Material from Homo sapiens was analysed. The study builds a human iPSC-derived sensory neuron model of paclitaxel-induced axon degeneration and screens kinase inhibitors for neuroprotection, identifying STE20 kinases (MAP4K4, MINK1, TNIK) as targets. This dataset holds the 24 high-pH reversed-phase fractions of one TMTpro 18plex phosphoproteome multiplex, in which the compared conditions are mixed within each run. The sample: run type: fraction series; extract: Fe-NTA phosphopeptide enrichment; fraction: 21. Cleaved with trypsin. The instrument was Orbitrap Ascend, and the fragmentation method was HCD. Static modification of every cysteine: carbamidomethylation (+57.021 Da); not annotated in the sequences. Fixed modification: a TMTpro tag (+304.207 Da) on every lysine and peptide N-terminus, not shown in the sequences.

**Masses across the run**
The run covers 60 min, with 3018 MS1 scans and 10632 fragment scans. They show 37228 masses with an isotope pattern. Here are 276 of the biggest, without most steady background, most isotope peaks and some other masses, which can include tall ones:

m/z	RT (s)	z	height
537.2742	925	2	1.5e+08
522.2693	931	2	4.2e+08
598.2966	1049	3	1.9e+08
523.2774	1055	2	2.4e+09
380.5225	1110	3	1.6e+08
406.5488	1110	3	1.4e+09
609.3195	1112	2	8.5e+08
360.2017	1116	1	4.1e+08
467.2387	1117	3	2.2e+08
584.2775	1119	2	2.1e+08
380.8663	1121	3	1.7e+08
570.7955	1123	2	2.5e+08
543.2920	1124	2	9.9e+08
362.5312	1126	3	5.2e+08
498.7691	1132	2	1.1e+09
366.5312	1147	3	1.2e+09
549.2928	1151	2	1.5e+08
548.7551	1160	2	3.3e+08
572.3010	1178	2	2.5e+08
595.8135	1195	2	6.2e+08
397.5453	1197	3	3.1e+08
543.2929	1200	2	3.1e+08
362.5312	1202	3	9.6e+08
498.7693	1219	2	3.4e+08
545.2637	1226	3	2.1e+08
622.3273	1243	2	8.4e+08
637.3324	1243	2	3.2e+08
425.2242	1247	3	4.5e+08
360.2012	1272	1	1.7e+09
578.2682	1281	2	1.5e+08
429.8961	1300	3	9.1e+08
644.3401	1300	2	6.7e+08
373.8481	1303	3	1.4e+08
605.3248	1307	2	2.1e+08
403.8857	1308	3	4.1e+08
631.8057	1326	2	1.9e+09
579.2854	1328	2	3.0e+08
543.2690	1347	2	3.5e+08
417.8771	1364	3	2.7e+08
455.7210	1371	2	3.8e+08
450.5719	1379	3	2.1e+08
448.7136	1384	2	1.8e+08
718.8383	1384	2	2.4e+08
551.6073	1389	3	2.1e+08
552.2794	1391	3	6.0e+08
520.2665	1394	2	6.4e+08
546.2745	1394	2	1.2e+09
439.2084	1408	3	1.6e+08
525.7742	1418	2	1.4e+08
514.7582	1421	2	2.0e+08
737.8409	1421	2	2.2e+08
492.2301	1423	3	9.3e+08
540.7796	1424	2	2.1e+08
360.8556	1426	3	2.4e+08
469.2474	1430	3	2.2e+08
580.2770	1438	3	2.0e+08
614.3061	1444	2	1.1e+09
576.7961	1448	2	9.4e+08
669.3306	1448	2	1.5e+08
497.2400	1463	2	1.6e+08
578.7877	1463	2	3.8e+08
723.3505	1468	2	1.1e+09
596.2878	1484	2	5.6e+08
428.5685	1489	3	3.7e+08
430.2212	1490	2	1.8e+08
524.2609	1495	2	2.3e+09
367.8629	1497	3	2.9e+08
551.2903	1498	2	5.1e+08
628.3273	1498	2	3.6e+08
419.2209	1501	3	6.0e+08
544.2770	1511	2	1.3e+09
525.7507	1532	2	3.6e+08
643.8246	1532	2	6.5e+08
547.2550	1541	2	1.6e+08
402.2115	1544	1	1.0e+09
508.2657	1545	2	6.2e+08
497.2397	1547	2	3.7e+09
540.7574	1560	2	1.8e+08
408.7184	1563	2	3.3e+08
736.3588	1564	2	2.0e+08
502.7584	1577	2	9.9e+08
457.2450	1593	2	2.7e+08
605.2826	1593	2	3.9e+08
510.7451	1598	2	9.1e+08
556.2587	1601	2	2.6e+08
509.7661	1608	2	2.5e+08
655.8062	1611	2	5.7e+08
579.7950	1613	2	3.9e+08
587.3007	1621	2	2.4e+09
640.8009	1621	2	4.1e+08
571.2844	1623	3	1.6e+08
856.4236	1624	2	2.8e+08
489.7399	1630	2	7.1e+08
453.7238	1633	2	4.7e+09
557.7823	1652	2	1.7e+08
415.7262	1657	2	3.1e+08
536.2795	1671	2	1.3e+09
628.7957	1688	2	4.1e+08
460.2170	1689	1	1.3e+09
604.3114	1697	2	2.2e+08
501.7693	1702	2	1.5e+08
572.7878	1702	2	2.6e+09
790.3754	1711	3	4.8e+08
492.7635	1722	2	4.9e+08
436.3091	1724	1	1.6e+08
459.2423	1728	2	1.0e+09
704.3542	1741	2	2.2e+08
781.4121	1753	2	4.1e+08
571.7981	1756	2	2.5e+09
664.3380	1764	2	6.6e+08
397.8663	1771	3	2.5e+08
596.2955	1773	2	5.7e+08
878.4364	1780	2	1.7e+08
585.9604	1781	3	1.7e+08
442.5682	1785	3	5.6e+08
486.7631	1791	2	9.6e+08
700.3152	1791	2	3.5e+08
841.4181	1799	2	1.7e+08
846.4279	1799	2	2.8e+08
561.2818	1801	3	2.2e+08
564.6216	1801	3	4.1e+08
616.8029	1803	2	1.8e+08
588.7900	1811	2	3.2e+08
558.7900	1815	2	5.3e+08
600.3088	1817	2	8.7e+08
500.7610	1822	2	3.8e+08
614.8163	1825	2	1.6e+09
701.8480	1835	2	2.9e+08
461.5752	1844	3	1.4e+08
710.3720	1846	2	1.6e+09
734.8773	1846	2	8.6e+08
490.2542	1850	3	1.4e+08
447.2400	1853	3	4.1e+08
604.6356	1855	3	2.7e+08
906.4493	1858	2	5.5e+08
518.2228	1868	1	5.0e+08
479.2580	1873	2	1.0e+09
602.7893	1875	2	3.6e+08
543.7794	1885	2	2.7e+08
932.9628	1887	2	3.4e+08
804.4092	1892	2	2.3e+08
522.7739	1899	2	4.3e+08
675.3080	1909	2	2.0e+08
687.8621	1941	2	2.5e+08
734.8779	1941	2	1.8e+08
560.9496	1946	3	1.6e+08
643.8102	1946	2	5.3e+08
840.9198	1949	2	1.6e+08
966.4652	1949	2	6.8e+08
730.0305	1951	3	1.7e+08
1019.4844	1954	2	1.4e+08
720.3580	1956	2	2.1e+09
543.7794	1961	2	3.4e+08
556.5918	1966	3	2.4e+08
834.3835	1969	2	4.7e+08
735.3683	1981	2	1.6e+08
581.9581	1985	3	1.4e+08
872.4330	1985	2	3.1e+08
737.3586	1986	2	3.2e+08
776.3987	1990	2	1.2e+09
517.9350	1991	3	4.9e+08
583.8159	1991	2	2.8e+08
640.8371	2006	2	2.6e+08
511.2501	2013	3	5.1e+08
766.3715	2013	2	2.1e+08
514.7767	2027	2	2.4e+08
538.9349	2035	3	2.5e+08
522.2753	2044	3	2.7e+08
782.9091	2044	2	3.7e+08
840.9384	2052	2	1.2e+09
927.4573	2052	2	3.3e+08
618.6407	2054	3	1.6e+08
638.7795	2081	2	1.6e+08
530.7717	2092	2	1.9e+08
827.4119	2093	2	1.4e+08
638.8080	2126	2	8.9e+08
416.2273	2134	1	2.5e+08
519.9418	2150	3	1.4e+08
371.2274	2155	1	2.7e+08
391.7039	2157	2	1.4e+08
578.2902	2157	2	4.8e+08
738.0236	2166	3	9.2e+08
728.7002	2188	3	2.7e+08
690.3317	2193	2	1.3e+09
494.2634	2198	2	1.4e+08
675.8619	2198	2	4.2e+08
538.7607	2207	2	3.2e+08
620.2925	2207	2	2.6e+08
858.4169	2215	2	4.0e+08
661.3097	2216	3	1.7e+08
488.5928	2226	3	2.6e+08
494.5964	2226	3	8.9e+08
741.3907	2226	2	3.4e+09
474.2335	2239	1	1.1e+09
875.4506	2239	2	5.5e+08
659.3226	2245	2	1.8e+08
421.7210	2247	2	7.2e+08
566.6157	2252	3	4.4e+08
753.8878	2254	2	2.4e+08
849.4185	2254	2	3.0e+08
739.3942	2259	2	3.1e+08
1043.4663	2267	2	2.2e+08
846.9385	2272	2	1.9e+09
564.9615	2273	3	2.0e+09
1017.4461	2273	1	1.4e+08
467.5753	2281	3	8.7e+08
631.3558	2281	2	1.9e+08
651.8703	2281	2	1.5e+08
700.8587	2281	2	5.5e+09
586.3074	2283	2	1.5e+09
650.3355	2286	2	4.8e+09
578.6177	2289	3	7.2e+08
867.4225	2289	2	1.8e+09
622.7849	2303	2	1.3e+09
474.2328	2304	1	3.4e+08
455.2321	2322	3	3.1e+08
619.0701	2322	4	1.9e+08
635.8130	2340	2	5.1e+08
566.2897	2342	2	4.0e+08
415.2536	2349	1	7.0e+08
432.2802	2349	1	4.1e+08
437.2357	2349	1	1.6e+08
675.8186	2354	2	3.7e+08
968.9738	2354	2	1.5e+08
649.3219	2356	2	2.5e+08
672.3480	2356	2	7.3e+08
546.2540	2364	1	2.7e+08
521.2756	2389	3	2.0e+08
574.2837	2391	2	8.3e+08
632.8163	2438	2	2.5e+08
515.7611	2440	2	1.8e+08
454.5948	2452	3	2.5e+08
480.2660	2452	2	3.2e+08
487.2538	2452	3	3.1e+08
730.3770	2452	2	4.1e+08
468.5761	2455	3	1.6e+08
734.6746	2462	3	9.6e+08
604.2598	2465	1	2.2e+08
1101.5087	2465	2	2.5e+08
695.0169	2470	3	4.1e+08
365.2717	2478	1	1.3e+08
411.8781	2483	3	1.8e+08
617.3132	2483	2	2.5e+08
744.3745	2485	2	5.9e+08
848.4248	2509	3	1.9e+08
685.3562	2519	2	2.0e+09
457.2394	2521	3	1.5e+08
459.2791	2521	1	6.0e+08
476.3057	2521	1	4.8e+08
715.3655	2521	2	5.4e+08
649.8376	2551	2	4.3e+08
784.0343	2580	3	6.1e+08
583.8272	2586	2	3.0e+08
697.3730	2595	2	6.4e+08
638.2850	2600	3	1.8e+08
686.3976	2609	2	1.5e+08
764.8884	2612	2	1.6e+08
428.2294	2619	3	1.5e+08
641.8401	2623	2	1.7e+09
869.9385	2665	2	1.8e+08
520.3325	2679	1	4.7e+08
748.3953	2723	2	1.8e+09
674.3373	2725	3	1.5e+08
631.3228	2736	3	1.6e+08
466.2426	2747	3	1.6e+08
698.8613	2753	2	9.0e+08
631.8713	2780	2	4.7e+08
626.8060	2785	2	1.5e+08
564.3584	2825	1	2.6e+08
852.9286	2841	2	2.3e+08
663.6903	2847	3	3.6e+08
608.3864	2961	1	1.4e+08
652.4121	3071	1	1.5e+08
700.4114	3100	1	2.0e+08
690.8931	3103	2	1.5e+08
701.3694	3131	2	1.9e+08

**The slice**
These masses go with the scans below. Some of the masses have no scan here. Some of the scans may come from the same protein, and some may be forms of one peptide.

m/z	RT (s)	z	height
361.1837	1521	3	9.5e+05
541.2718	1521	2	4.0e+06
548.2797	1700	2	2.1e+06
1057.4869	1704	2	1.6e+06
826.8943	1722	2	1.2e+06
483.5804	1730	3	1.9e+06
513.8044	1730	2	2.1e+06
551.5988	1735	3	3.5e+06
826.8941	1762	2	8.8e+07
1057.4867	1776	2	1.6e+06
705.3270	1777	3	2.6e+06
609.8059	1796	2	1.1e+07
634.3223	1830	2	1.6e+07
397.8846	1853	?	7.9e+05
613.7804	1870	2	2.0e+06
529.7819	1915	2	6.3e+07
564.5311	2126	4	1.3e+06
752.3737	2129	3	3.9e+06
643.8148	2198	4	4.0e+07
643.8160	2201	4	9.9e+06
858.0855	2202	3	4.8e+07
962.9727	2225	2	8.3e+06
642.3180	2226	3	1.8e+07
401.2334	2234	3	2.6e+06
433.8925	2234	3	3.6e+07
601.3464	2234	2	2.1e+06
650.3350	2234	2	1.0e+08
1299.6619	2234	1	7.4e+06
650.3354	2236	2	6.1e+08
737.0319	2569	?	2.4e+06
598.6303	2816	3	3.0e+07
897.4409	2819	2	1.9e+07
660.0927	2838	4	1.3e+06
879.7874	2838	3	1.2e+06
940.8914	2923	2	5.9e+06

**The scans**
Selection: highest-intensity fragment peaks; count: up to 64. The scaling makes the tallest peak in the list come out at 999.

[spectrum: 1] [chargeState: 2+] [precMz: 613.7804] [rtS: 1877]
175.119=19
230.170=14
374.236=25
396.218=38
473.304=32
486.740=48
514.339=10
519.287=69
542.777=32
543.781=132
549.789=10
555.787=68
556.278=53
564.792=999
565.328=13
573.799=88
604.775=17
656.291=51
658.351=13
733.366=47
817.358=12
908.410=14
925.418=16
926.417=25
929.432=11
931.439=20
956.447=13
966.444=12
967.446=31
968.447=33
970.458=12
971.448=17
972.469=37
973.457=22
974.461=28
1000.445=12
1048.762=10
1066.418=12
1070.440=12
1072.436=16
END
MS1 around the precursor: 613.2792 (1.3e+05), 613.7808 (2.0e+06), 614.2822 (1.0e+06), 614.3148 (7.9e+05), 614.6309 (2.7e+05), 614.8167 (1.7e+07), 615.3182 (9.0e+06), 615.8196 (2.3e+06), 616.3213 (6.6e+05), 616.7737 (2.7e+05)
Potential peptides: unknown

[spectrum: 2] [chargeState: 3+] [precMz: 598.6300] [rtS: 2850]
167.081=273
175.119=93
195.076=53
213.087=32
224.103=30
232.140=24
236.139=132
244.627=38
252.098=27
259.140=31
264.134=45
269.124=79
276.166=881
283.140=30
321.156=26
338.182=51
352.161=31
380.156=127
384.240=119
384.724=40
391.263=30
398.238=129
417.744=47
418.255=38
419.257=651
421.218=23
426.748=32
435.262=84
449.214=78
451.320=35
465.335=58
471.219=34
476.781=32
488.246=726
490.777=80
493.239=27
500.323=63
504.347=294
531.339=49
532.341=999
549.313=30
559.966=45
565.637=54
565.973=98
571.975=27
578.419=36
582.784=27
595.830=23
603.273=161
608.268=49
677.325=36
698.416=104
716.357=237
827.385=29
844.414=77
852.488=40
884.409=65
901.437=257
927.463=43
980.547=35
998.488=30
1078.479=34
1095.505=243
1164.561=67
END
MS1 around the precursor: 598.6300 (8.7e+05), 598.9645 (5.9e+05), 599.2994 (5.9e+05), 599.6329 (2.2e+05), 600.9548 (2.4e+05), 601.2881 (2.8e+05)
Potential peptides:
1. NIPS[Phospho]PGQLDPDTR (very strong)
Protein: Chromodomain-helicase-DNA-binding protein 7 (CHD7, Q9P2D1)
Interpreted peaks:
m/z 175.119: y1
m/z 213.087: internal DP
m/z 244.627: y4²⁺
m/z 259.140: y2-NH3
m/z 276.166: y2
m/z 283.140: internal PGQ
m/z 391.263: a1
m/z 419.257: b1
m/z 471.219: y4-NH3
m/z 488.246: y4
m/z 504.347: a2
m/z 532.341: b2
m/z 565.973: prec-H3PO4³⁺
m/z 582.784: y11-H3PO4²⁺
m/z 603.273: y5
m/z 698.416: b4-H3PO4
m/z 716.357: y6
m/z 827.385: y7-NH3
m/z 844.414: y7
m/z 852.488: b6-H3PO4
m/z 884.409: y8-NH3
m/z 901.437: y8
m/z 980.547: b7-H3PO4
m/z 998.488: y9
m/z 1164.561: y11-H3PO4

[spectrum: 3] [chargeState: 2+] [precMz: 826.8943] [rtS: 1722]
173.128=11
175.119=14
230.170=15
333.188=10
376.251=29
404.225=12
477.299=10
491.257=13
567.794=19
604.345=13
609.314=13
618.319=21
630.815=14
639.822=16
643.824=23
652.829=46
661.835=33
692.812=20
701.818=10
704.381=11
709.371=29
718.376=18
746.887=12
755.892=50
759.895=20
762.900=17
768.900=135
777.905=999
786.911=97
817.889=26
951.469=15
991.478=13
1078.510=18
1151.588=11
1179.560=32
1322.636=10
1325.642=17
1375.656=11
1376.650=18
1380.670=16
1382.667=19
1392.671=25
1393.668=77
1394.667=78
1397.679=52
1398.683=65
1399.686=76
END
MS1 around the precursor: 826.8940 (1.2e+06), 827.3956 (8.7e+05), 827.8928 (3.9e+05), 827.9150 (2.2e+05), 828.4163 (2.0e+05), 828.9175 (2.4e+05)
Potential peptides:
1. ATSSS[Phospho]SGSLSATGR (very weak)
2. ATSSSS[Phospho]GSLSATGR (very weak)
3. ATSS[Phospho]SSGSLSATGR (very weak)
4. ATSSSSGS[Phospho]LSATGR (very weak)
Too few site-determining ions to place the modification firmly.
Protein: Lamin-B2 (LMNB2, Q03252)
Interpreted peaks for the leading candidate:
m/z 175.119: y1
m/z 333.188: y3
m/z 376.251: b1
m/z 404.225: y4
m/z 477.299: b2
m/z 491.257: y5
m/z 604.345: y6
m/z 777.905: prec-H3PO4²⁺
m/z 817.889: prec-H2O²⁺
m/z 951.469: b8-H3PO4
m/z 991.478: y11-H3PO4
m/z 1078.510: y12-H3PO4
m/z 1151.588: b10-H3PO4
m/z 1179.560: y13-H3PO4

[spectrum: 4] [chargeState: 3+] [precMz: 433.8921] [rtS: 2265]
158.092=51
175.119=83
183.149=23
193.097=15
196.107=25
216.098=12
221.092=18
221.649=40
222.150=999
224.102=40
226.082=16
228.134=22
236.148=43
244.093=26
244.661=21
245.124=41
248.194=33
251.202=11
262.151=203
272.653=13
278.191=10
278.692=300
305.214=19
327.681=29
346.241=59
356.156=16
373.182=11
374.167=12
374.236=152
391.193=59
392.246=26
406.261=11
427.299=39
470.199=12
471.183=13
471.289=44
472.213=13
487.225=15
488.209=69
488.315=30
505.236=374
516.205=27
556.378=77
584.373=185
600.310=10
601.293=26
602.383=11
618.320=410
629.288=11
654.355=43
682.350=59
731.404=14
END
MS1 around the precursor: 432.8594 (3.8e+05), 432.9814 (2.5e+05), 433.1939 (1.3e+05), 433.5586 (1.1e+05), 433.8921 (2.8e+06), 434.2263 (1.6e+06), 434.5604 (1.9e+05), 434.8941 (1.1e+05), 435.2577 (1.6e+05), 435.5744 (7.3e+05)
Potential peptides:
1. S[Phospho]PIINESR (very strong)
Protein: Serine/threonine-protein kinase PRP4 homolog (PRP4K, Q13523)
Interpreted peaks:
m/z 158.092: y1-NH3
m/z 175.119: y1
m/z 216.098: internal NE-CO
m/z 226.082: internal NE-H2O
m/z 228.134: internal IN
m/z 244.093: internal NE
m/z 245.124: y2-NH3
m/z 262.151: y2
m/z 305.214: whole tag
m/z 373.182: y3-H2O
m/z 374.167: y3-NH3
m/z 391.193: y3
m/z 471.289: b2-H3PO4
m/z 472.213: b1
m/z 487.225: y4-H2O
m/z 488.209: y4-NH3
m/z 505.236: y4
m/z 584.373: b3-H3PO4
m/z 600.310: y5-H2O
m/z 601.293: y5-NH3
m/z 618.320: y5
m/z 654.355: a3
m/z 682.350: b3
m/z 731.404: y6

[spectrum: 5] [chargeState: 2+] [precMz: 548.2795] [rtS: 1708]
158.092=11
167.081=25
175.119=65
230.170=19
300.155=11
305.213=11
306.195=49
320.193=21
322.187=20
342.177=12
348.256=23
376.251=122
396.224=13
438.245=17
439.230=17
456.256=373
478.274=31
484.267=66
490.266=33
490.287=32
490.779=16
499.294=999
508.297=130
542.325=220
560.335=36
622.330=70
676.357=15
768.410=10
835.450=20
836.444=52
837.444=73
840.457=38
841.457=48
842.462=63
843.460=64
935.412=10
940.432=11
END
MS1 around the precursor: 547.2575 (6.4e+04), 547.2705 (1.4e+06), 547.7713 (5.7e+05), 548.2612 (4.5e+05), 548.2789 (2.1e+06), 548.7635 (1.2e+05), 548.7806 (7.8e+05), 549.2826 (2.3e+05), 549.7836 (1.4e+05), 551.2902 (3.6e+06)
Potential peptides:
1. APS[Phospho]PPSR (strong)
Protein: G protein-regulated inducer of neurite outgrowth 1 (GPRIN1, Q7Z2K8)
Interpreted peaks:
m/z 158.092: y1-NH3
m/z 175.119: y1
m/z 305.213: whole tag
m/z 342.177: y3-NH3
m/z 348.256: a1
m/z 376.251: b1
m/z 438.245: y4-H2O
m/z 439.230: y4-NH3
m/z 456.256: y4
m/z 499.294: prec-H3PO4²⁺
m/z 542.325: b3-H3PO4
m/z 622.330: y6-H3PO4

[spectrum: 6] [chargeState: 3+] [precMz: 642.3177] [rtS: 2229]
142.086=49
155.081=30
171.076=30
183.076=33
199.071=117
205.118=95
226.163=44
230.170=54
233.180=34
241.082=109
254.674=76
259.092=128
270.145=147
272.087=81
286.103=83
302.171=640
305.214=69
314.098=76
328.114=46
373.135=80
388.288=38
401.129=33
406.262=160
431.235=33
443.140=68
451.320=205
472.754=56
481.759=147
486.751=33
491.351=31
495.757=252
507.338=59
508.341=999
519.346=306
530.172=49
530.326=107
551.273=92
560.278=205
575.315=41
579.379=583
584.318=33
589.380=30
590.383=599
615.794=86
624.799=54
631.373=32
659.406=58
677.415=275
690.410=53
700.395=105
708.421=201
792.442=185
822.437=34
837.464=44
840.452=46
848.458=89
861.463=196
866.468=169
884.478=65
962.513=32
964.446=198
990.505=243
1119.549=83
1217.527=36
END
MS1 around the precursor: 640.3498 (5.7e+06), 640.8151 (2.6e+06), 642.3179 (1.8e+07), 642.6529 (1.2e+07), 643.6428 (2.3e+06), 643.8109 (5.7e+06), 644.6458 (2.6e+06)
Potential peptides:
1. TIASDS[Phospho]EEEAGK (very strong)
Protein: Protein IWS1 homolog (IWS1, Q96ST2)
Interpreted peaks:
m/z 226.163: y1²⁺
m/z 241.082: internal EE-H2O
m/z 254.674: y2²⁺
m/z 259.092: internal EE
m/z 305.214: whole tag
m/z 406.262: b1
m/z 451.320: y1
m/z 491.351: a2
m/z 508.341: y2
m/z 519.346: b2
m/z 579.379: y3
m/z 590.383: b3
m/z 659.406: b4-H2O
m/z 677.415: b4
m/z 690.410: y4-H2O
m/z 708.421: y4
m/z 792.442: b5
m/z 837.464: y5
m/z 861.463: b6-H3PO4
m/z 990.505: b7-H3PO4
m/z 1119.549: b8-H3PO4
m/z 1217.527: b8

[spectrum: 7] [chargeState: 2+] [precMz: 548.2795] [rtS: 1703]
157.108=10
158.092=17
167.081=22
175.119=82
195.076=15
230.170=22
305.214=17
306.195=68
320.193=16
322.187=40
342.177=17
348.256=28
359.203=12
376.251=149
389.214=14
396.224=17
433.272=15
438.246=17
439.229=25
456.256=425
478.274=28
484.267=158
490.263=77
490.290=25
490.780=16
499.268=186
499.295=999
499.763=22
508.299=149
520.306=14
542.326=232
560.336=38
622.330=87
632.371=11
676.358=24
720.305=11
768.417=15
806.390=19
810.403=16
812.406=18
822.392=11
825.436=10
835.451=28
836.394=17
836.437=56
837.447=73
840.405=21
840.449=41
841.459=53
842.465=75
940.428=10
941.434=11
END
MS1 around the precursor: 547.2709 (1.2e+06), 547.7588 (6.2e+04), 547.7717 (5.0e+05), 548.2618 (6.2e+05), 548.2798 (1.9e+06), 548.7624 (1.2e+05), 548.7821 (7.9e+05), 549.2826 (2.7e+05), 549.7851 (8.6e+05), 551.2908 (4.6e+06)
The same precursor as scan 5 and at about the same time. Shared peaks include that scan's b1, y1 and y4.
Potential peptides:
1. APS[Phospho]PPSR (very strong)
Protein: G protein-regulated inducer of neurite outgrowth 1 (GPRIN1, Q7Z2K8)
Interpreted peaks:
m/z 157.108: y1-H2O
m/z 158.092: y1-NH3
m/z 175.119: y1
m/z 305.214: whole tag
m/z 342.177: y3-NH3
m/z 348.256: a1
m/z 359.203: y3
m/z 376.251: b1
m/z 438.246: y4-H2O
m/z 439.229: y4-NH3
m/z 456.256: y4
m/z 499.295: prec-H3PO4²⁺
m/z 542.326: b3-H3PO4
m/z 622.330: y6-H3PO4
m/z 720.305: y6

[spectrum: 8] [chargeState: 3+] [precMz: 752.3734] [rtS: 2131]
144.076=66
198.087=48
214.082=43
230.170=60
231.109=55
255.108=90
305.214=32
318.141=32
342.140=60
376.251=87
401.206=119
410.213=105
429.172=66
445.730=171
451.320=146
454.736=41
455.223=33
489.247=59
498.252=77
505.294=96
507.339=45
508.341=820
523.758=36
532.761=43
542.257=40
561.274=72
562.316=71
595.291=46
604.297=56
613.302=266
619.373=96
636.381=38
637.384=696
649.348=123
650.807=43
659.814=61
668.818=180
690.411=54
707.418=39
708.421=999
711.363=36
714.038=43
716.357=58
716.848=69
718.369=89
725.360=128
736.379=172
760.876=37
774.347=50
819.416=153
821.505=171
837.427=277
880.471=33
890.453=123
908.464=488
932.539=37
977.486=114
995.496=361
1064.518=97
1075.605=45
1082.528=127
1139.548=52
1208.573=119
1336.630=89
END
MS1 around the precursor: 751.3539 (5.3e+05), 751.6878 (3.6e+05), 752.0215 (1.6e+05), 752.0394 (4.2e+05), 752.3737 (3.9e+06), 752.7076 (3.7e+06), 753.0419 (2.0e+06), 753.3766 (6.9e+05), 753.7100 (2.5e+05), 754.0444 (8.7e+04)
Potential peptides:
1. AEGSSTASSGS[Phospho]QLAEGK (strong)
Protein: Constitutive coactivator of PPAR-gamma-like protein 1 (FAM120A, Q9NZB2)
Interpreted peaks:
m/z 305.214: whole tag
m/z 376.251: b1
m/z 451.320: y1
m/z 505.294: b2
m/z 508.341: y2
m/z 562.316: b3
m/z 619.373: y3-H2O
m/z 637.384: y3
m/z 649.348: b4
m/z 690.411: y4-H2O
m/z 708.421: y4
m/z 718.369: b5-H2O
m/z 736.379: b5
m/z 819.416: b6-H2O
m/z 821.505: y5
m/z 837.427: b6
m/z 880.471: a7
m/z 890.453: b7-H2O
m/z 908.464: b7
m/z 932.539: y6-NH3
m/z 977.486: b8-H2O
m/z 995.496: b8
m/z 1064.518: b9-H2O
m/z 1075.605: y8-H3PO4
m/z 1082.528: b9
m/z 1139.548: b10
m/z 1208.573: b11-H3PO4
m/z 1336.630: b12-H3PO4

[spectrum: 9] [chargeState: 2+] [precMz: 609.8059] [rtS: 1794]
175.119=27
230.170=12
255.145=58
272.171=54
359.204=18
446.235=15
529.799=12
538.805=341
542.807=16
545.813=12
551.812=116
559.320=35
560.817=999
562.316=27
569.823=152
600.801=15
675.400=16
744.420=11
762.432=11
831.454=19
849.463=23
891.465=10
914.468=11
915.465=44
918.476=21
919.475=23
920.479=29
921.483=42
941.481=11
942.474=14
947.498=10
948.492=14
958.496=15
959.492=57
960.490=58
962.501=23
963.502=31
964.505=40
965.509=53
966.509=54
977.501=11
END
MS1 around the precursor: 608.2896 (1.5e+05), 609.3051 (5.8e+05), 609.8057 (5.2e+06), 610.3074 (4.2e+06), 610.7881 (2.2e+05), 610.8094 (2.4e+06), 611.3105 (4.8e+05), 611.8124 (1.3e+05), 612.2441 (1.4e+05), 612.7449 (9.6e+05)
Potential peptides:
1. S[Phospho]TSLSSPR (weak)
2. STS[Phospho]LSSPR (very weak)
3. ST[Phospho]SLSSPR (very weak)
Too few site-determining ions to place the modification firmly.
Protein: E3 ubiquitin-protein ligase Topors (TOPORS, Q9NS56)
Interpreted peaks for the leading candidate:
m/z 175.119: y1
m/z 255.145: y2-NH3
m/z 272.171: y2
m/z 359.204: y3
m/z 446.235: y4
m/z 559.320: y5
m/z 560.817: prec-H3PO4²⁺
m/z 562.316: b3-H3PO4
m/z 600.801: prec-H2O²⁺
m/z 675.400: b4-H3PO4
m/z 762.432: b5-H3PO4
m/z 849.463: b6-H3PO4

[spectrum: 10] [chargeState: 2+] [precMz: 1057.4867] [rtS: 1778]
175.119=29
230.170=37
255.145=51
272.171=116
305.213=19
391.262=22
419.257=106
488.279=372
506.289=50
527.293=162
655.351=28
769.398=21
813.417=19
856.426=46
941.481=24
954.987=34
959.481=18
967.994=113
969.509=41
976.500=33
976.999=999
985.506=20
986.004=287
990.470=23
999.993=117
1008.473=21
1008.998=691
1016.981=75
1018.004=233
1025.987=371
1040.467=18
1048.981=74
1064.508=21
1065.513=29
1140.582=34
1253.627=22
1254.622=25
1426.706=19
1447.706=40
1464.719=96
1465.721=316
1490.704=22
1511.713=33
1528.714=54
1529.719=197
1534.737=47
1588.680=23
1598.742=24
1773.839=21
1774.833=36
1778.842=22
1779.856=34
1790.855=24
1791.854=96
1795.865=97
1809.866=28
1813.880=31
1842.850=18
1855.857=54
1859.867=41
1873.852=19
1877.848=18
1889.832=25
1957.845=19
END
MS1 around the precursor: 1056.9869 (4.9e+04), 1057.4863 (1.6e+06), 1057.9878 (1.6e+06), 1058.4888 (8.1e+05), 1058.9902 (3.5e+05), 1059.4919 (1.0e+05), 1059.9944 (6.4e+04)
Potential peptides:
1. NS[Phospho]PNNM[Oxidation]SLSNQPGTPR (very strong)
Protein: Single-stranded DNA-binding protein 2 (SSBP2, P81877)
Interpreted peaks:
m/z 175.119: y1
m/z 255.145: y2-NH3
m/z 272.171: y2
m/z 305.213: whole tag
m/z 391.262: a1
m/z 419.257: b1
m/z 488.279: b2-H3PO4
m/z 527.293: y5
m/z 655.351: y6
m/z 769.398: y7
m/z 813.417: b5-H3PO4
m/z 856.426: y8
m/z 969.509: y9
m/z 1048.981: prec-NH3²⁺
m/z 1253.627: y12-CH4SO
m/z 1254.622: y12-CH4SO M+1
m/z 1464.719: y14-CH4SO
m/z 1528.714: y14

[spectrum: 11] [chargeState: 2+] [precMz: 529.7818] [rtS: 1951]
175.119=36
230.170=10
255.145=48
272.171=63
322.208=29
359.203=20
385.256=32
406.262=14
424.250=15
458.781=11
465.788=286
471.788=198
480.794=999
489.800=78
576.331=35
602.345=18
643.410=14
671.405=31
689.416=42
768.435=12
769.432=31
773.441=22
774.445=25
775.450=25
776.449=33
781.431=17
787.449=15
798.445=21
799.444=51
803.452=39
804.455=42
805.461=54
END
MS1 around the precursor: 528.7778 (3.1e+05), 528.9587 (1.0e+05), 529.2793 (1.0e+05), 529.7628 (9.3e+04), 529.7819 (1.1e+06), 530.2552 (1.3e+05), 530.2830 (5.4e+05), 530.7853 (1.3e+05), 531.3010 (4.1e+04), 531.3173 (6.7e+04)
Potential peptides: no confident match

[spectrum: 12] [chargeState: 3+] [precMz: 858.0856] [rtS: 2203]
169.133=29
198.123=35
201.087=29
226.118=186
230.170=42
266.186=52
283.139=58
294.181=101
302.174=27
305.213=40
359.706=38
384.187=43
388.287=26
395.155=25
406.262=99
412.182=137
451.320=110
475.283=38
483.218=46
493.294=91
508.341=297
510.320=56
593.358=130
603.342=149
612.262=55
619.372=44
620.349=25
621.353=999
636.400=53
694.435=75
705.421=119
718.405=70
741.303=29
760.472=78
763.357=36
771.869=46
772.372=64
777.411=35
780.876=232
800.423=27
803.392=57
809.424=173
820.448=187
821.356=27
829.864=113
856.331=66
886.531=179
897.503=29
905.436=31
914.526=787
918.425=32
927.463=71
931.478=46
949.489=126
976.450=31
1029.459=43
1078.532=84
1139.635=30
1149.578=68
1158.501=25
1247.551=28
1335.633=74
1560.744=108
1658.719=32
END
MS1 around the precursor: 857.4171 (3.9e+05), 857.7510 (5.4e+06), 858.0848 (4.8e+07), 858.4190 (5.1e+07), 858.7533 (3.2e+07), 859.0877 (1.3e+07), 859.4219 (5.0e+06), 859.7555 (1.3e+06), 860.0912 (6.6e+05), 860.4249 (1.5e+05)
Potential peptides:
1. TSQPPVPQGEAEEDS[Phospho]QGK (very strong)
Protein: General transcription factor 3C polypeptide 1 (GTF3C1, Q12789)
Interpreted peaks:
m/z 198.123: internal QP-CO
m/z 201.087: internal EA
m/z 226.118: internal QP
m/z 283.139: internal PQG
m/z 294.181: internal PPV
m/z 305.213: whole tag
m/z 406.262: b1
m/z 412.182: internal PQGE
m/z 451.320: y1
m/z 475.283: b2-H2O
m/z 483.218: internal PQGEA
m/z 493.294: b2
m/z 508.341: y2
m/z 593.358: a3
m/z 603.342: b3-H2O
m/z 612.262: internal PQGEAE
m/z 619.372: y3-NH3
m/z 621.353: b3
m/z 636.400: y3
m/z 705.421: y4-H3PO4
m/z 718.405: b4
m/z 780.876: y12-H3PO4²⁺
m/z 803.392: y4
m/z 820.448: y5-H3PO4
m/z 821.356: y12-NH3²⁺
m/z 829.864: y12²⁺
m/z 886.531: a6
m/z 897.503: b6-NH3
m/z 914.526: b6
m/z 918.425: y5
m/z 927.463: y15-H3PO4²⁺
m/z 949.489: y6-H3PO4
m/z 976.450: y15²⁺
m/z 1029.459: y6-H2O
m/z 1078.532: y7-H3PO4
m/z 1139.635: b8
m/z 1149.578: y8-H3PO4
m/z 1158.501: y7-H2O
m/z 1247.551: y8
m/z 1335.633: y10-H3PO4
m/z 1560.744: y12-H3PO4
m/z 1658.719: y12

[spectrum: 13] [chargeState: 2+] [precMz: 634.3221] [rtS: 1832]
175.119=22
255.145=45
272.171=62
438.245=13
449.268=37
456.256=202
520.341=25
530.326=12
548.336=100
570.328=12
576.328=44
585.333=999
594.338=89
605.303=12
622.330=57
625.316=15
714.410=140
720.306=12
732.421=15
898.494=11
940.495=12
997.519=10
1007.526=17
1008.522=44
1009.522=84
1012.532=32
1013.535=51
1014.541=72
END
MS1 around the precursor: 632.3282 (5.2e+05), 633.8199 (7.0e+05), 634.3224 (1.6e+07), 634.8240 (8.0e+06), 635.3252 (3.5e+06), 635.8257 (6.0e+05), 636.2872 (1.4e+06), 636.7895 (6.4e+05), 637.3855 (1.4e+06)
Potential peptides:
1. GSVPS[Phospho]PSPR (moderate)
2. GSVPSPS[Phospho]PR (very weak)
Too few site-determining ions to place the modification firmly.
Protein: Mediator of RNA polymerase II transcription subunit 26 (MED26, O95402)
Interpreted peaks for the leading candidate:
m/z 175.119: y1
m/z 255.145: y2-NH3
m/z 272.171: y2
m/z 438.245: y4-H2O
m/z 449.268: b2
m/z 456.256: y4
m/z 520.341: a3
m/z 530.326: b3-H2O
m/z 548.336: b3
m/z 585.333: prec-H3PO4²⁺
m/z 622.330: y6-H3PO4
m/z 625.316: prec-H2O²⁺
m/z 714.410: b5-H3PO4
m/z 720.306: y6
m/z 898.494: b7-H3PO4

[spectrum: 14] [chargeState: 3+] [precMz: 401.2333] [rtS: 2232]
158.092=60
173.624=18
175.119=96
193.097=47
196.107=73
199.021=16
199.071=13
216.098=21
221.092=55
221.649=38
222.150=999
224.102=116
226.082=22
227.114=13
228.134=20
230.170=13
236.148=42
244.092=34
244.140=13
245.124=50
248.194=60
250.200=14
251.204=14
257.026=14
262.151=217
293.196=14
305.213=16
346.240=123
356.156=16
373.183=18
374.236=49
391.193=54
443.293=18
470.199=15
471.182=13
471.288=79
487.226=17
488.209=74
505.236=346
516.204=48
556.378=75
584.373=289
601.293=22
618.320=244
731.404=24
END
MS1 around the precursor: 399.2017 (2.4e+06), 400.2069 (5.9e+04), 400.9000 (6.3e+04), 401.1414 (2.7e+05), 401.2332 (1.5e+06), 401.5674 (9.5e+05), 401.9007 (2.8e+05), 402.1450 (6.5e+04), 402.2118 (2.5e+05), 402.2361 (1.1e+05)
Against scan 4, this peptide measures about 97.98 Da lighter. Shared peaks include that scan's y1, y2, y3, y4, y5 and y6. Shifted by that mass: that scan's b1 to 374.236, b3 to 584.373.
Potential peptides:
1. S[Dehydrated]PIINESR (strong)
Protein: Serine/threonine-protein kinase PRP4 homolog (PRP4K, Q13523)
Interpreted peaks:
m/z 158.092: y1-NH3
m/z 175.119: y1
m/z 216.098: internal NE-CO
m/z 226.082: internal NE-H2O
m/z 228.134: internal IN
m/z 244.092: internal NE
m/z 244.140: y2-H2O
m/z 245.124: y2-NH3
m/z 262.151: y2
m/z 305.213: whole tag
m/z 346.240: a1
m/z 373.183: y3-H2O
m/z 374.236: b1
m/z 391.193: y3
m/z 443.293: a2
m/z 471.288: b2
m/z 487.226: y4-H2O
m/z 488.209: y4-NH3
m/z 505.236: y4
m/z 556.378: a3
m/z 584.373: b3
m/z 601.293: y5-NH3
m/z 618.320: y5
m/z 731.404: y6

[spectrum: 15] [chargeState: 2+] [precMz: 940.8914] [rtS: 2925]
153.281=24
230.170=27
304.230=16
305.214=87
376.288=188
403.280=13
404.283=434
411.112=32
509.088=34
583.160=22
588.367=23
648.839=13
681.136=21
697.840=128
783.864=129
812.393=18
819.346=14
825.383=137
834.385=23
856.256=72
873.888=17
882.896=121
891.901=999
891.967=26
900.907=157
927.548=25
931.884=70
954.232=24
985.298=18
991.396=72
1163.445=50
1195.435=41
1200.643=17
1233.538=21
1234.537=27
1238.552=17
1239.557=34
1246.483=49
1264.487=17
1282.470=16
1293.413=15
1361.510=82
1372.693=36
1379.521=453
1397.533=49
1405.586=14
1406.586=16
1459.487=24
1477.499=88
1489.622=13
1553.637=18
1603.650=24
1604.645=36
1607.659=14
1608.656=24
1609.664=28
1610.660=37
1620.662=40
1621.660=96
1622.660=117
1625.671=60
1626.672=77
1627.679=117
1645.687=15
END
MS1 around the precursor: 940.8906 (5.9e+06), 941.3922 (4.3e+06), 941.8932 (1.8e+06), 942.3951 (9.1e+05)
Potential peptides: no reliable match

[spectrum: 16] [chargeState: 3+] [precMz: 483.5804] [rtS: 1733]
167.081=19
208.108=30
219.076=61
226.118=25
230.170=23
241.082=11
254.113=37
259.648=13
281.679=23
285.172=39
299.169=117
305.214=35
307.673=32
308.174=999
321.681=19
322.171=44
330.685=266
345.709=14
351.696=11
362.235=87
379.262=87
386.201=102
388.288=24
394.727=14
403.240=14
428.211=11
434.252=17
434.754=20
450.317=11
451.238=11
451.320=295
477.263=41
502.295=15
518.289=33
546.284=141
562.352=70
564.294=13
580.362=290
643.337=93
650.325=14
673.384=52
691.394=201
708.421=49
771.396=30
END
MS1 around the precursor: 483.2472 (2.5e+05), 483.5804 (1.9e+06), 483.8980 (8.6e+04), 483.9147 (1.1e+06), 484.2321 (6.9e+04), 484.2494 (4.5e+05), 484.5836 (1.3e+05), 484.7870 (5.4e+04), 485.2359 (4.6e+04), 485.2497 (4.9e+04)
Potential peptides:
1. GDS[Phospho]PQEK (very strong)
Protein: Transcription factor A, mitochondrial (TFAM, Q00059)
Interpreted peaks:
m/z 281.679: y2-H2O²⁺
m/z 305.214: whole tag
m/z 345.709: y3-H2O²⁺
m/z 362.235: b1
m/z 394.727: y4-NH3²⁺
m/z 403.240: y4²⁺
m/z 451.320: y1
m/z 477.263: b2
m/z 546.284: b3-H3PO4
m/z 562.352: y2-H2O
m/z 580.362: y2
m/z 643.337: b4-H3PO4
m/z 691.394: y3-NH3
m/z 708.421: y3
m/z 771.396: b5-H3PO4

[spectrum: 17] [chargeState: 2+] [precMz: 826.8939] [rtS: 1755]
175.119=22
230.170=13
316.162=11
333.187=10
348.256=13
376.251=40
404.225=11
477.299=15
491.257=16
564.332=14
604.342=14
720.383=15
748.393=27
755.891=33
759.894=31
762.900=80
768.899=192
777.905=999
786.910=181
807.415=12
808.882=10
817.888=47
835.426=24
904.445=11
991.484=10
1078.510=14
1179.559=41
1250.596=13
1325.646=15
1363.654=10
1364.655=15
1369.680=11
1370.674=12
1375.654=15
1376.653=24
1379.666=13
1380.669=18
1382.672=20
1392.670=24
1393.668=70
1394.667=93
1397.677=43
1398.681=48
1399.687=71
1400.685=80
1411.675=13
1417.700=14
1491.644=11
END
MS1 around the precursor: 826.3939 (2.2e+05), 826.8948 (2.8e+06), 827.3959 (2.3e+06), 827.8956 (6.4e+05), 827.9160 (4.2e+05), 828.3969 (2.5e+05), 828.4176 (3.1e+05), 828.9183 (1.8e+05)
Potential peptides:
1. ATSSS[Phospho]SGSLSATGR (moderate)
2. ATSS[Phospho]SSGSLSATGR (very weak)
Too few site-determining ions to place the modification firmly.
Protein: Lamin-B2 (LMNB2, Q03252)
Interpreted peaks for the leading candidate:
m/z 175.119: y1
m/z 316.162: y3-NH3
m/z 333.187: y3
m/z 348.256: a1
m/z 376.251: b1
m/z 404.225: y4
m/z 477.299: b2
m/z 491.257: y5
m/z 564.332: b3
m/z 604.342: y6
m/z 720.383: b5-H3PO4
m/z 748.393: y8
m/z 777.905: prec-H3PO4²⁺
m/z 807.415: b6-H3PO4
m/z 817.888: prec-H2O²⁺
m/z 835.426: y9
m/z 904.445: y10-H3PO4
m/z 991.484: y11-H3PO4
m/z 1078.510: y12-H3PO4
m/z 1179.559: y13-H3PO4

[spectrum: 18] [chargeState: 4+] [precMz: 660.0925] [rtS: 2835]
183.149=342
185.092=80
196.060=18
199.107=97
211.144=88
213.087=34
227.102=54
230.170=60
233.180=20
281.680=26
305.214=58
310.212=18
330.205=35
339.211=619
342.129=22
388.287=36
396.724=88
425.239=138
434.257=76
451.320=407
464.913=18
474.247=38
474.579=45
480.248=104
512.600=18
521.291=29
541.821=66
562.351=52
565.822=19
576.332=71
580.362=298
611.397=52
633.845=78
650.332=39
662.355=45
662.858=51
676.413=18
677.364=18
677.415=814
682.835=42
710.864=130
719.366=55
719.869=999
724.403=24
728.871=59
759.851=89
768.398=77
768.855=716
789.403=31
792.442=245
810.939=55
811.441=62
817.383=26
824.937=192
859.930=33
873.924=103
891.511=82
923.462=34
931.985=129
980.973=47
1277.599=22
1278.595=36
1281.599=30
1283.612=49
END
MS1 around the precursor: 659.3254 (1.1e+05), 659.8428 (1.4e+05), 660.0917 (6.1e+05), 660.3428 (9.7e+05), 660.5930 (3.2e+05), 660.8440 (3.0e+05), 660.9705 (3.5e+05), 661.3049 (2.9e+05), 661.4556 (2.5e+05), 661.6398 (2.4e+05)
Potential peptides:
1. ESEKS[Phospho]DGDPIVDPEK (very strong)
Protein: SWI/SNF complex subunit SMARCC2 (SMARCC2, Q8TAQ2)
Interpreted peaks:
m/z 183.149: internal PI-CO
m/z 185.092: internal DP-CO
m/z 199.107: internal PE-CO
m/z 211.144: internal PI
m/z 213.087: internal DP
m/z 227.102: internal PE
m/z 281.680: y2-H2O²⁺
m/z 305.214: whole tag
m/z 310.212: internal PIV
m/z 330.205: y3-H2O²⁺
m/z 339.211: y3²⁺
m/z 342.129: internal DPE
m/z 396.724: y4²⁺
m/z 425.239: internal DPIV
m/z 434.257: b1
m/z 451.320: y1
m/z 521.291: b2
m/z 541.821: b4²⁺
m/z 562.351: y2-H2O
m/z 576.332: b5-H3PO4²⁺
m/z 580.362: y2
m/z 633.845: b6-H3PO4²⁺
m/z 650.332: b3
m/z 662.355: b7-H3PO4²⁺
m/z 662.858: b7-H3PO4²⁺ M+1
m/z 677.415: y3
m/z 682.835: b6²⁺
m/z 719.869: b8-H3PO4²⁺
m/z 759.851: b8-H2O²⁺
m/z 768.398: b9-H3PO4²⁺
m/z 768.855: b8²⁺
m/z 792.442: y4
m/z 817.383: b9²⁺
m/z 824.937: b10-H3PO4²⁺
m/z 873.924: b10²⁺
m/z 891.511: y5
m/z 923.462: b11²⁺
m/z 931.985: b12-H3PO4²⁺
m/z 980.973: b12²⁺

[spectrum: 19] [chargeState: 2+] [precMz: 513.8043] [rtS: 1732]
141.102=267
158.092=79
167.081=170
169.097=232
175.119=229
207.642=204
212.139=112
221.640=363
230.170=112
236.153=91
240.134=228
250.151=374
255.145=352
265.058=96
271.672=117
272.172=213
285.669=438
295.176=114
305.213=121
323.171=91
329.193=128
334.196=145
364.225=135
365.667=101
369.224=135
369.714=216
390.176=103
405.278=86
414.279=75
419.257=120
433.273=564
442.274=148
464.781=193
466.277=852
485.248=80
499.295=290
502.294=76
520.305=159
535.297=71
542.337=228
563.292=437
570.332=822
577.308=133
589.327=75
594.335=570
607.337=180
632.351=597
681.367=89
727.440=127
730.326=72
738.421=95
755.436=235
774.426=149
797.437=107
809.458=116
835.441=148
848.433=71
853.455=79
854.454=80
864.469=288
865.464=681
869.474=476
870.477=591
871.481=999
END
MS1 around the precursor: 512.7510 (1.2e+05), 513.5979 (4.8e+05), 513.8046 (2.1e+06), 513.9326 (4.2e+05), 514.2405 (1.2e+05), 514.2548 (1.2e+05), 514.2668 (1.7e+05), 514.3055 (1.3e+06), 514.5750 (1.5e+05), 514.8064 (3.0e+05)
Potential peptides:
1. QPGS[Dehydrated]VPR (moderate)
Protein: Disintegrin and metalloproteinase domain-containing protein 9 (ADAM9, Q13443), if the peptide is right
Interpreted peaks:
m/z 158.092: y1-NH3
m/z 175.119: y1
m/z 255.145: y2-NH3
m/z 272.172: y2
m/z 305.213: whole tag
m/z 323.171: internal PGS[Dehydrated]V
m/z 405.278: a1
m/z 433.273: b1
m/z 577.308: y6-NH3
m/z 594.335: y6
m/z 727.440: a5
m/z 755.436: b5

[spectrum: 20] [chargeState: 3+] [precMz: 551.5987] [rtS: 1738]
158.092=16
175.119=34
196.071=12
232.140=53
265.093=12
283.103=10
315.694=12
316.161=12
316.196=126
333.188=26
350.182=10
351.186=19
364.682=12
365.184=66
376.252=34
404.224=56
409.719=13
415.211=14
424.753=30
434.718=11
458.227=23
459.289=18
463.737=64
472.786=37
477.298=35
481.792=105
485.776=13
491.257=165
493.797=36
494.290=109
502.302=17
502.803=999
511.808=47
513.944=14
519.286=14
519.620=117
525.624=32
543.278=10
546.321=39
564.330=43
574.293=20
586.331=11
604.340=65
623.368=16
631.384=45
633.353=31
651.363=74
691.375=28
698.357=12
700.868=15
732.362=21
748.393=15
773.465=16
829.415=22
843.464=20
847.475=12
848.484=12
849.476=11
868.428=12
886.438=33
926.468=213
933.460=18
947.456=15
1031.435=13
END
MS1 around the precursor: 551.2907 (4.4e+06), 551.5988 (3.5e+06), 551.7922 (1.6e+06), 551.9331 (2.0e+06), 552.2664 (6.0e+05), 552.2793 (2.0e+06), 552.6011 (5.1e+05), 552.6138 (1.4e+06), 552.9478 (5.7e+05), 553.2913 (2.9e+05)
Potential peptides:
1. ATSSSS[Phospho]GSLSATGR (weak)
2. ATSSS[Phospho]SGSLSATGR (weak)
Too few site-determining ions to place the modification firmly.
Protein: Lamin-B2 (LMNB2, Q03252)
Interpreted peaks for the leading candidate:
m/z 158.092: y1-NH3
m/z 175.119: y1
m/z 232.140: y2
m/z 316.161: y3-NH3
m/z 333.188: y3
m/z 376.252: b1
m/z 404.224: y4
m/z 459.289: b2-H2O
m/z 477.298: b2
m/z 491.257: y5
m/z 546.321: b3-H2O
m/z 564.330: b3
m/z 586.331: y6-H2O
m/z 604.340: y6
m/z 623.368: a4
m/z 633.353: b4-H2O
m/z 651.363: b4
m/z 691.375: y7
m/z 748.393: y8
m/z 1031.435: b8-H2O

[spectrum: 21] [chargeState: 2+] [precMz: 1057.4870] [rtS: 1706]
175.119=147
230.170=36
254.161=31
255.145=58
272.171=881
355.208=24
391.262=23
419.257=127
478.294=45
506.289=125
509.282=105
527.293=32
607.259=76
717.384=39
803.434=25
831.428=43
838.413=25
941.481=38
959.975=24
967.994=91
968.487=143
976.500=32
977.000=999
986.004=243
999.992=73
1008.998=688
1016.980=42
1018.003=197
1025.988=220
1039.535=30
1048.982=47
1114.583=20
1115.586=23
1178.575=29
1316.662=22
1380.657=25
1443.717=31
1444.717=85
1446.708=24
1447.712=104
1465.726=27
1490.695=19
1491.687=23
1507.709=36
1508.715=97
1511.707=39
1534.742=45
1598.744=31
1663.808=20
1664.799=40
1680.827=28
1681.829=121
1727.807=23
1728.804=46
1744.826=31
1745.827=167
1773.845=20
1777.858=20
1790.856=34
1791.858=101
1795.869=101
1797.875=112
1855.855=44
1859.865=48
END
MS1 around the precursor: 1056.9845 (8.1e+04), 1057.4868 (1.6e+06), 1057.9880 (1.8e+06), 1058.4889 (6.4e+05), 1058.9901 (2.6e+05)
The same precursor as scan 10. A modification may sit on another residue here, which would move the fragments between the two sites. Recurring here: scan 10's b1, y1 and y2.
Potential peptides:
1. NSPNNM[Oxidation]SLSNQPGT[Phospho]PR (very strong)
Protein: Single-stranded DNA-binding protein 2 (SSBP2, P81877)
Interpreted peaks:
m/z 175.119: y1
m/z 254.161: y2-H2O
m/z 255.145: y2-NH3
m/z 272.171: y2
m/z 355.208: y3-H3PO4
m/z 391.262: a1
m/z 419.257: b1
m/z 478.294: a2
m/z 506.289: b2
m/z 509.282: y5-H3PO4
m/z 607.259: y5
m/z 717.384: b4
m/z 803.434: a5
m/z 831.428: b5
m/z 838.413: y8-H3PO4
m/z 1114.583: b8-CH4SO
m/z 1115.586: b8-CH4SO M+1
m/z 1178.575: b8
m/z 1443.717: b11-CH4SO
m/z 1490.695: b11-NH3
m/z 1491.687: b11-NH3 M+1
m/z 1507.709: b11
m/z 1744.826: b14-H3PO4

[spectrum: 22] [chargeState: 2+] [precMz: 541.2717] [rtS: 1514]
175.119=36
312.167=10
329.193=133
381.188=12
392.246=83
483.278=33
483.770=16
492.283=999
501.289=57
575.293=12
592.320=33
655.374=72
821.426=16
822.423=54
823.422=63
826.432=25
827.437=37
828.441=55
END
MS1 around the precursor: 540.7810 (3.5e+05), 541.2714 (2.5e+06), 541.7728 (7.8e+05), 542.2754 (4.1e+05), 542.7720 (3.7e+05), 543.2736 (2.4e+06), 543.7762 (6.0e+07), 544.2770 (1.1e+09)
Potential peptides:
1. SPPS[Phospho]PGR (very strong)
Protein: Lamin-B2 (LMNB2, Q03252) (or a close relative)
Interpreted peaks:
m/z 175.119: y1
m/z 312.167: y3-NH3
m/z 329.193: y3
m/z 392.246: b1
m/z 492.283: prec-H3PO4²⁺
m/z 592.320: y6-H3PO4
m/z 655.374: b4-H3PO4

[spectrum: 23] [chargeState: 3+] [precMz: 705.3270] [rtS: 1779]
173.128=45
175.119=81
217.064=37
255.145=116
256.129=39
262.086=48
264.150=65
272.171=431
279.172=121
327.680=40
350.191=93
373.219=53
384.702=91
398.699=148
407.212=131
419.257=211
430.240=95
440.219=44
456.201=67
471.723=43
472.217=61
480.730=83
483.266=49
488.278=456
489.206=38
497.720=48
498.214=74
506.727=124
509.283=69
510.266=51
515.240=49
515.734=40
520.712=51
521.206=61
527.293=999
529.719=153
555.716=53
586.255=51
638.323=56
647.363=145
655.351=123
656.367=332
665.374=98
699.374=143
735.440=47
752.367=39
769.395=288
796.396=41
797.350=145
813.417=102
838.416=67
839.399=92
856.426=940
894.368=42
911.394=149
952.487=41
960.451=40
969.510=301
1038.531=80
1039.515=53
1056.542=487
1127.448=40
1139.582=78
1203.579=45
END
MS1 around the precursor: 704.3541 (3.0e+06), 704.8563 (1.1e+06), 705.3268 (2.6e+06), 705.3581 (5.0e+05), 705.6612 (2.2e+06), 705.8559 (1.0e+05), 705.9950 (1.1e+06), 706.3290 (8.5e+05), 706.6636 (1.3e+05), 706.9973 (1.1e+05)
The same neutral mass as scan 21, at another charge. A modification may sit on another residue here, which would move the fragments between the two sites. Recurring here: scan 21's b1, y1 and y2.
Potential peptides:
1. NS[Phospho]PNNM[Oxidation]SLSNQPGTPR (very strong)
Protein: Single-stranded DNA-binding protein 2 (SSBP2, P81877)
Interpreted peaks:
m/z 175.119: y1
m/z 255.145: y2-NH3
m/z 256.129: internal PGT
m/z 262.086: internal NM[Oxidation]
m/z 264.150: y5²⁺
m/z 272.171: y2
m/z 373.219: y3
m/z 419.257: b1
m/z 430.240: y4
m/z 488.278: b2-H3PO4
m/z 509.283: y5-H2O
m/z 510.266: y5-NH3
m/z 527.293: y5
m/z 586.255: b2
m/z 638.323: y6-NH3
m/z 655.351: y6
m/z 699.374: b4-H3PO4
m/z 752.367: y7-NH3
m/z 769.395: y7
m/z 797.350: b4
m/z 813.417: b5-H3PO4
m/z 838.416: y8-H2O
m/z 839.399: y8-NH3
m/z 856.426: y8
m/z 894.368: b5-NH3
m/z 911.394: b5
m/z 952.487: y9-NH3
m/z 960.451: b6-H3PO4
m/z 969.510: y9
m/z 1038.531: y10-H2O
m/z 1039.515: y10-NH3
m/z 1056.542: y10
m/z 1127.448: b7-H2O
m/z 1139.582: y11-CH4SO
m/z 1203.579: y11

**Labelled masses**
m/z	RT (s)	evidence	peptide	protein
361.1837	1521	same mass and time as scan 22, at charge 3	SPPS[Phospho]PGR	LMNB2 (or a close relative)
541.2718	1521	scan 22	SPPS[Phospho]PGR	LMNB2 (or a close relative)
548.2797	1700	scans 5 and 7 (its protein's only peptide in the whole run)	APS[Phospho]PPSR	GPRIN1 (rests on one peptide)
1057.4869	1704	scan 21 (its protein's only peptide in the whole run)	NSPNNM[Oxidation]SLSNQPGT[Phospho]PR	SSBP2 (rests on one peptide)
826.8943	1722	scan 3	ATSSS[Phospho]SGSLSATGR (site uncertain)	LMNB2
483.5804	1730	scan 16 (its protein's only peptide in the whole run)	GDS[Phospho]PQEK	TFAM (rests on one peptide)
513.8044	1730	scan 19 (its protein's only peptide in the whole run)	QPGS[Dehydrated]VPR (uncertain)	ADAM9, if the peptide is right (rests on one peptide)
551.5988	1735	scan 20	ATSSSS[Phospho]GSLSATGR (site uncertain)	LMNB2
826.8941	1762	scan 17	ATSSS[Phospho]SGSLSATGR (site uncertain)	LMNB2
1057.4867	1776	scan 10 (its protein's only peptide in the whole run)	NS[Phospho]PNNM[Oxidation]SLSNQPGTPR	SSBP2 (rests on one peptide)
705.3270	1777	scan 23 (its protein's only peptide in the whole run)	NS[Phospho]PNNM[Oxidation]SLSNQPGTPR	SSBP2 (rests on one peptide)
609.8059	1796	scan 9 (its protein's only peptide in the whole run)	S[Phospho]TSLSSPR (site uncertain)	TOPORS (rests on one peptide)
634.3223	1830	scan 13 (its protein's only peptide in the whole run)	GSVPS[Phospho]PSPR (site uncertain)	MED26 (rests on one peptide)
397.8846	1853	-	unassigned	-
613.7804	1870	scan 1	unassigned	-
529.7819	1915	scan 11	unassigned	-
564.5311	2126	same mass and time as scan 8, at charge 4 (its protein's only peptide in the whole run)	AEGSSTASSGS[Phospho]QLAEGK	FAM120A (rests on one peptide)
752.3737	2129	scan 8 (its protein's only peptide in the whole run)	AEGSSTASSGS[Phospho]QLAEGK	FAM120A (rests on one peptide)
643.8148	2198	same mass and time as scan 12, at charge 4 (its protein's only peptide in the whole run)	TSQPPVPQGEAEEDS[Phospho]QGK	GTF3C1 (rests on one peptide)
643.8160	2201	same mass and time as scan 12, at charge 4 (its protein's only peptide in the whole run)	TSQPPVPQGEAEEDS[Phospho]QGK	GTF3C1 (rests on one peptide)
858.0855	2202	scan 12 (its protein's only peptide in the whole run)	TSQPPVPQGEAEEDS[Phospho]QGK	GTF3C1 (rests on one peptide)
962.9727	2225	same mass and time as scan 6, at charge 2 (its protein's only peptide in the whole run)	TIASDS[Phospho]EEEAGK	IWS1 (rests on one peptide)
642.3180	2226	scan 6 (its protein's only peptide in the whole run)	TIASDS[Phospho]EEEAGK	IWS1 (rests on one peptide)
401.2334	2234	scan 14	S[Dehydrated]PIINESR	PRP4K
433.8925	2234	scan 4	S[Phospho]PIINESR	PRP4K
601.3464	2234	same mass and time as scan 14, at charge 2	S[Dehydrated]PIINESR	PRP4K
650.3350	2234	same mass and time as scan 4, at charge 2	S[Phospho]PIINESR	PRP4K
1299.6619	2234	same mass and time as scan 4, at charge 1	S[Phospho]PIINESR	PRP4K
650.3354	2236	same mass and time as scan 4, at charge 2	S[Phospho]PIINESR	PRP4K
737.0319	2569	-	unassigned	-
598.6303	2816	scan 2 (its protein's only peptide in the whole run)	NIPS[Phospho]PGQLDPDTR	CHD7 (rests on one peptide)
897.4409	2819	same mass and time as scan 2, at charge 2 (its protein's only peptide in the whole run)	NIPS[Phospho]PGQLDPDTR	CHD7 (rests on one peptide)
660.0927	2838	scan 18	ESEKS[Phospho]DGDPIVDPEK	SMARCC2
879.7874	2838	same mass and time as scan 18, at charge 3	ESEKS[Phospho]DGDPIVDPEK	SMARCC2
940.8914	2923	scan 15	unassigned	-

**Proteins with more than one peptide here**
- Scans 3, 17, 20 and 22: 2 peptides of Lamin-B2 (LMNB2, Q03252). These scans cover residues 2-8 and 417-430 of its 620 residues. 1 of the peptides could also come from a close relative.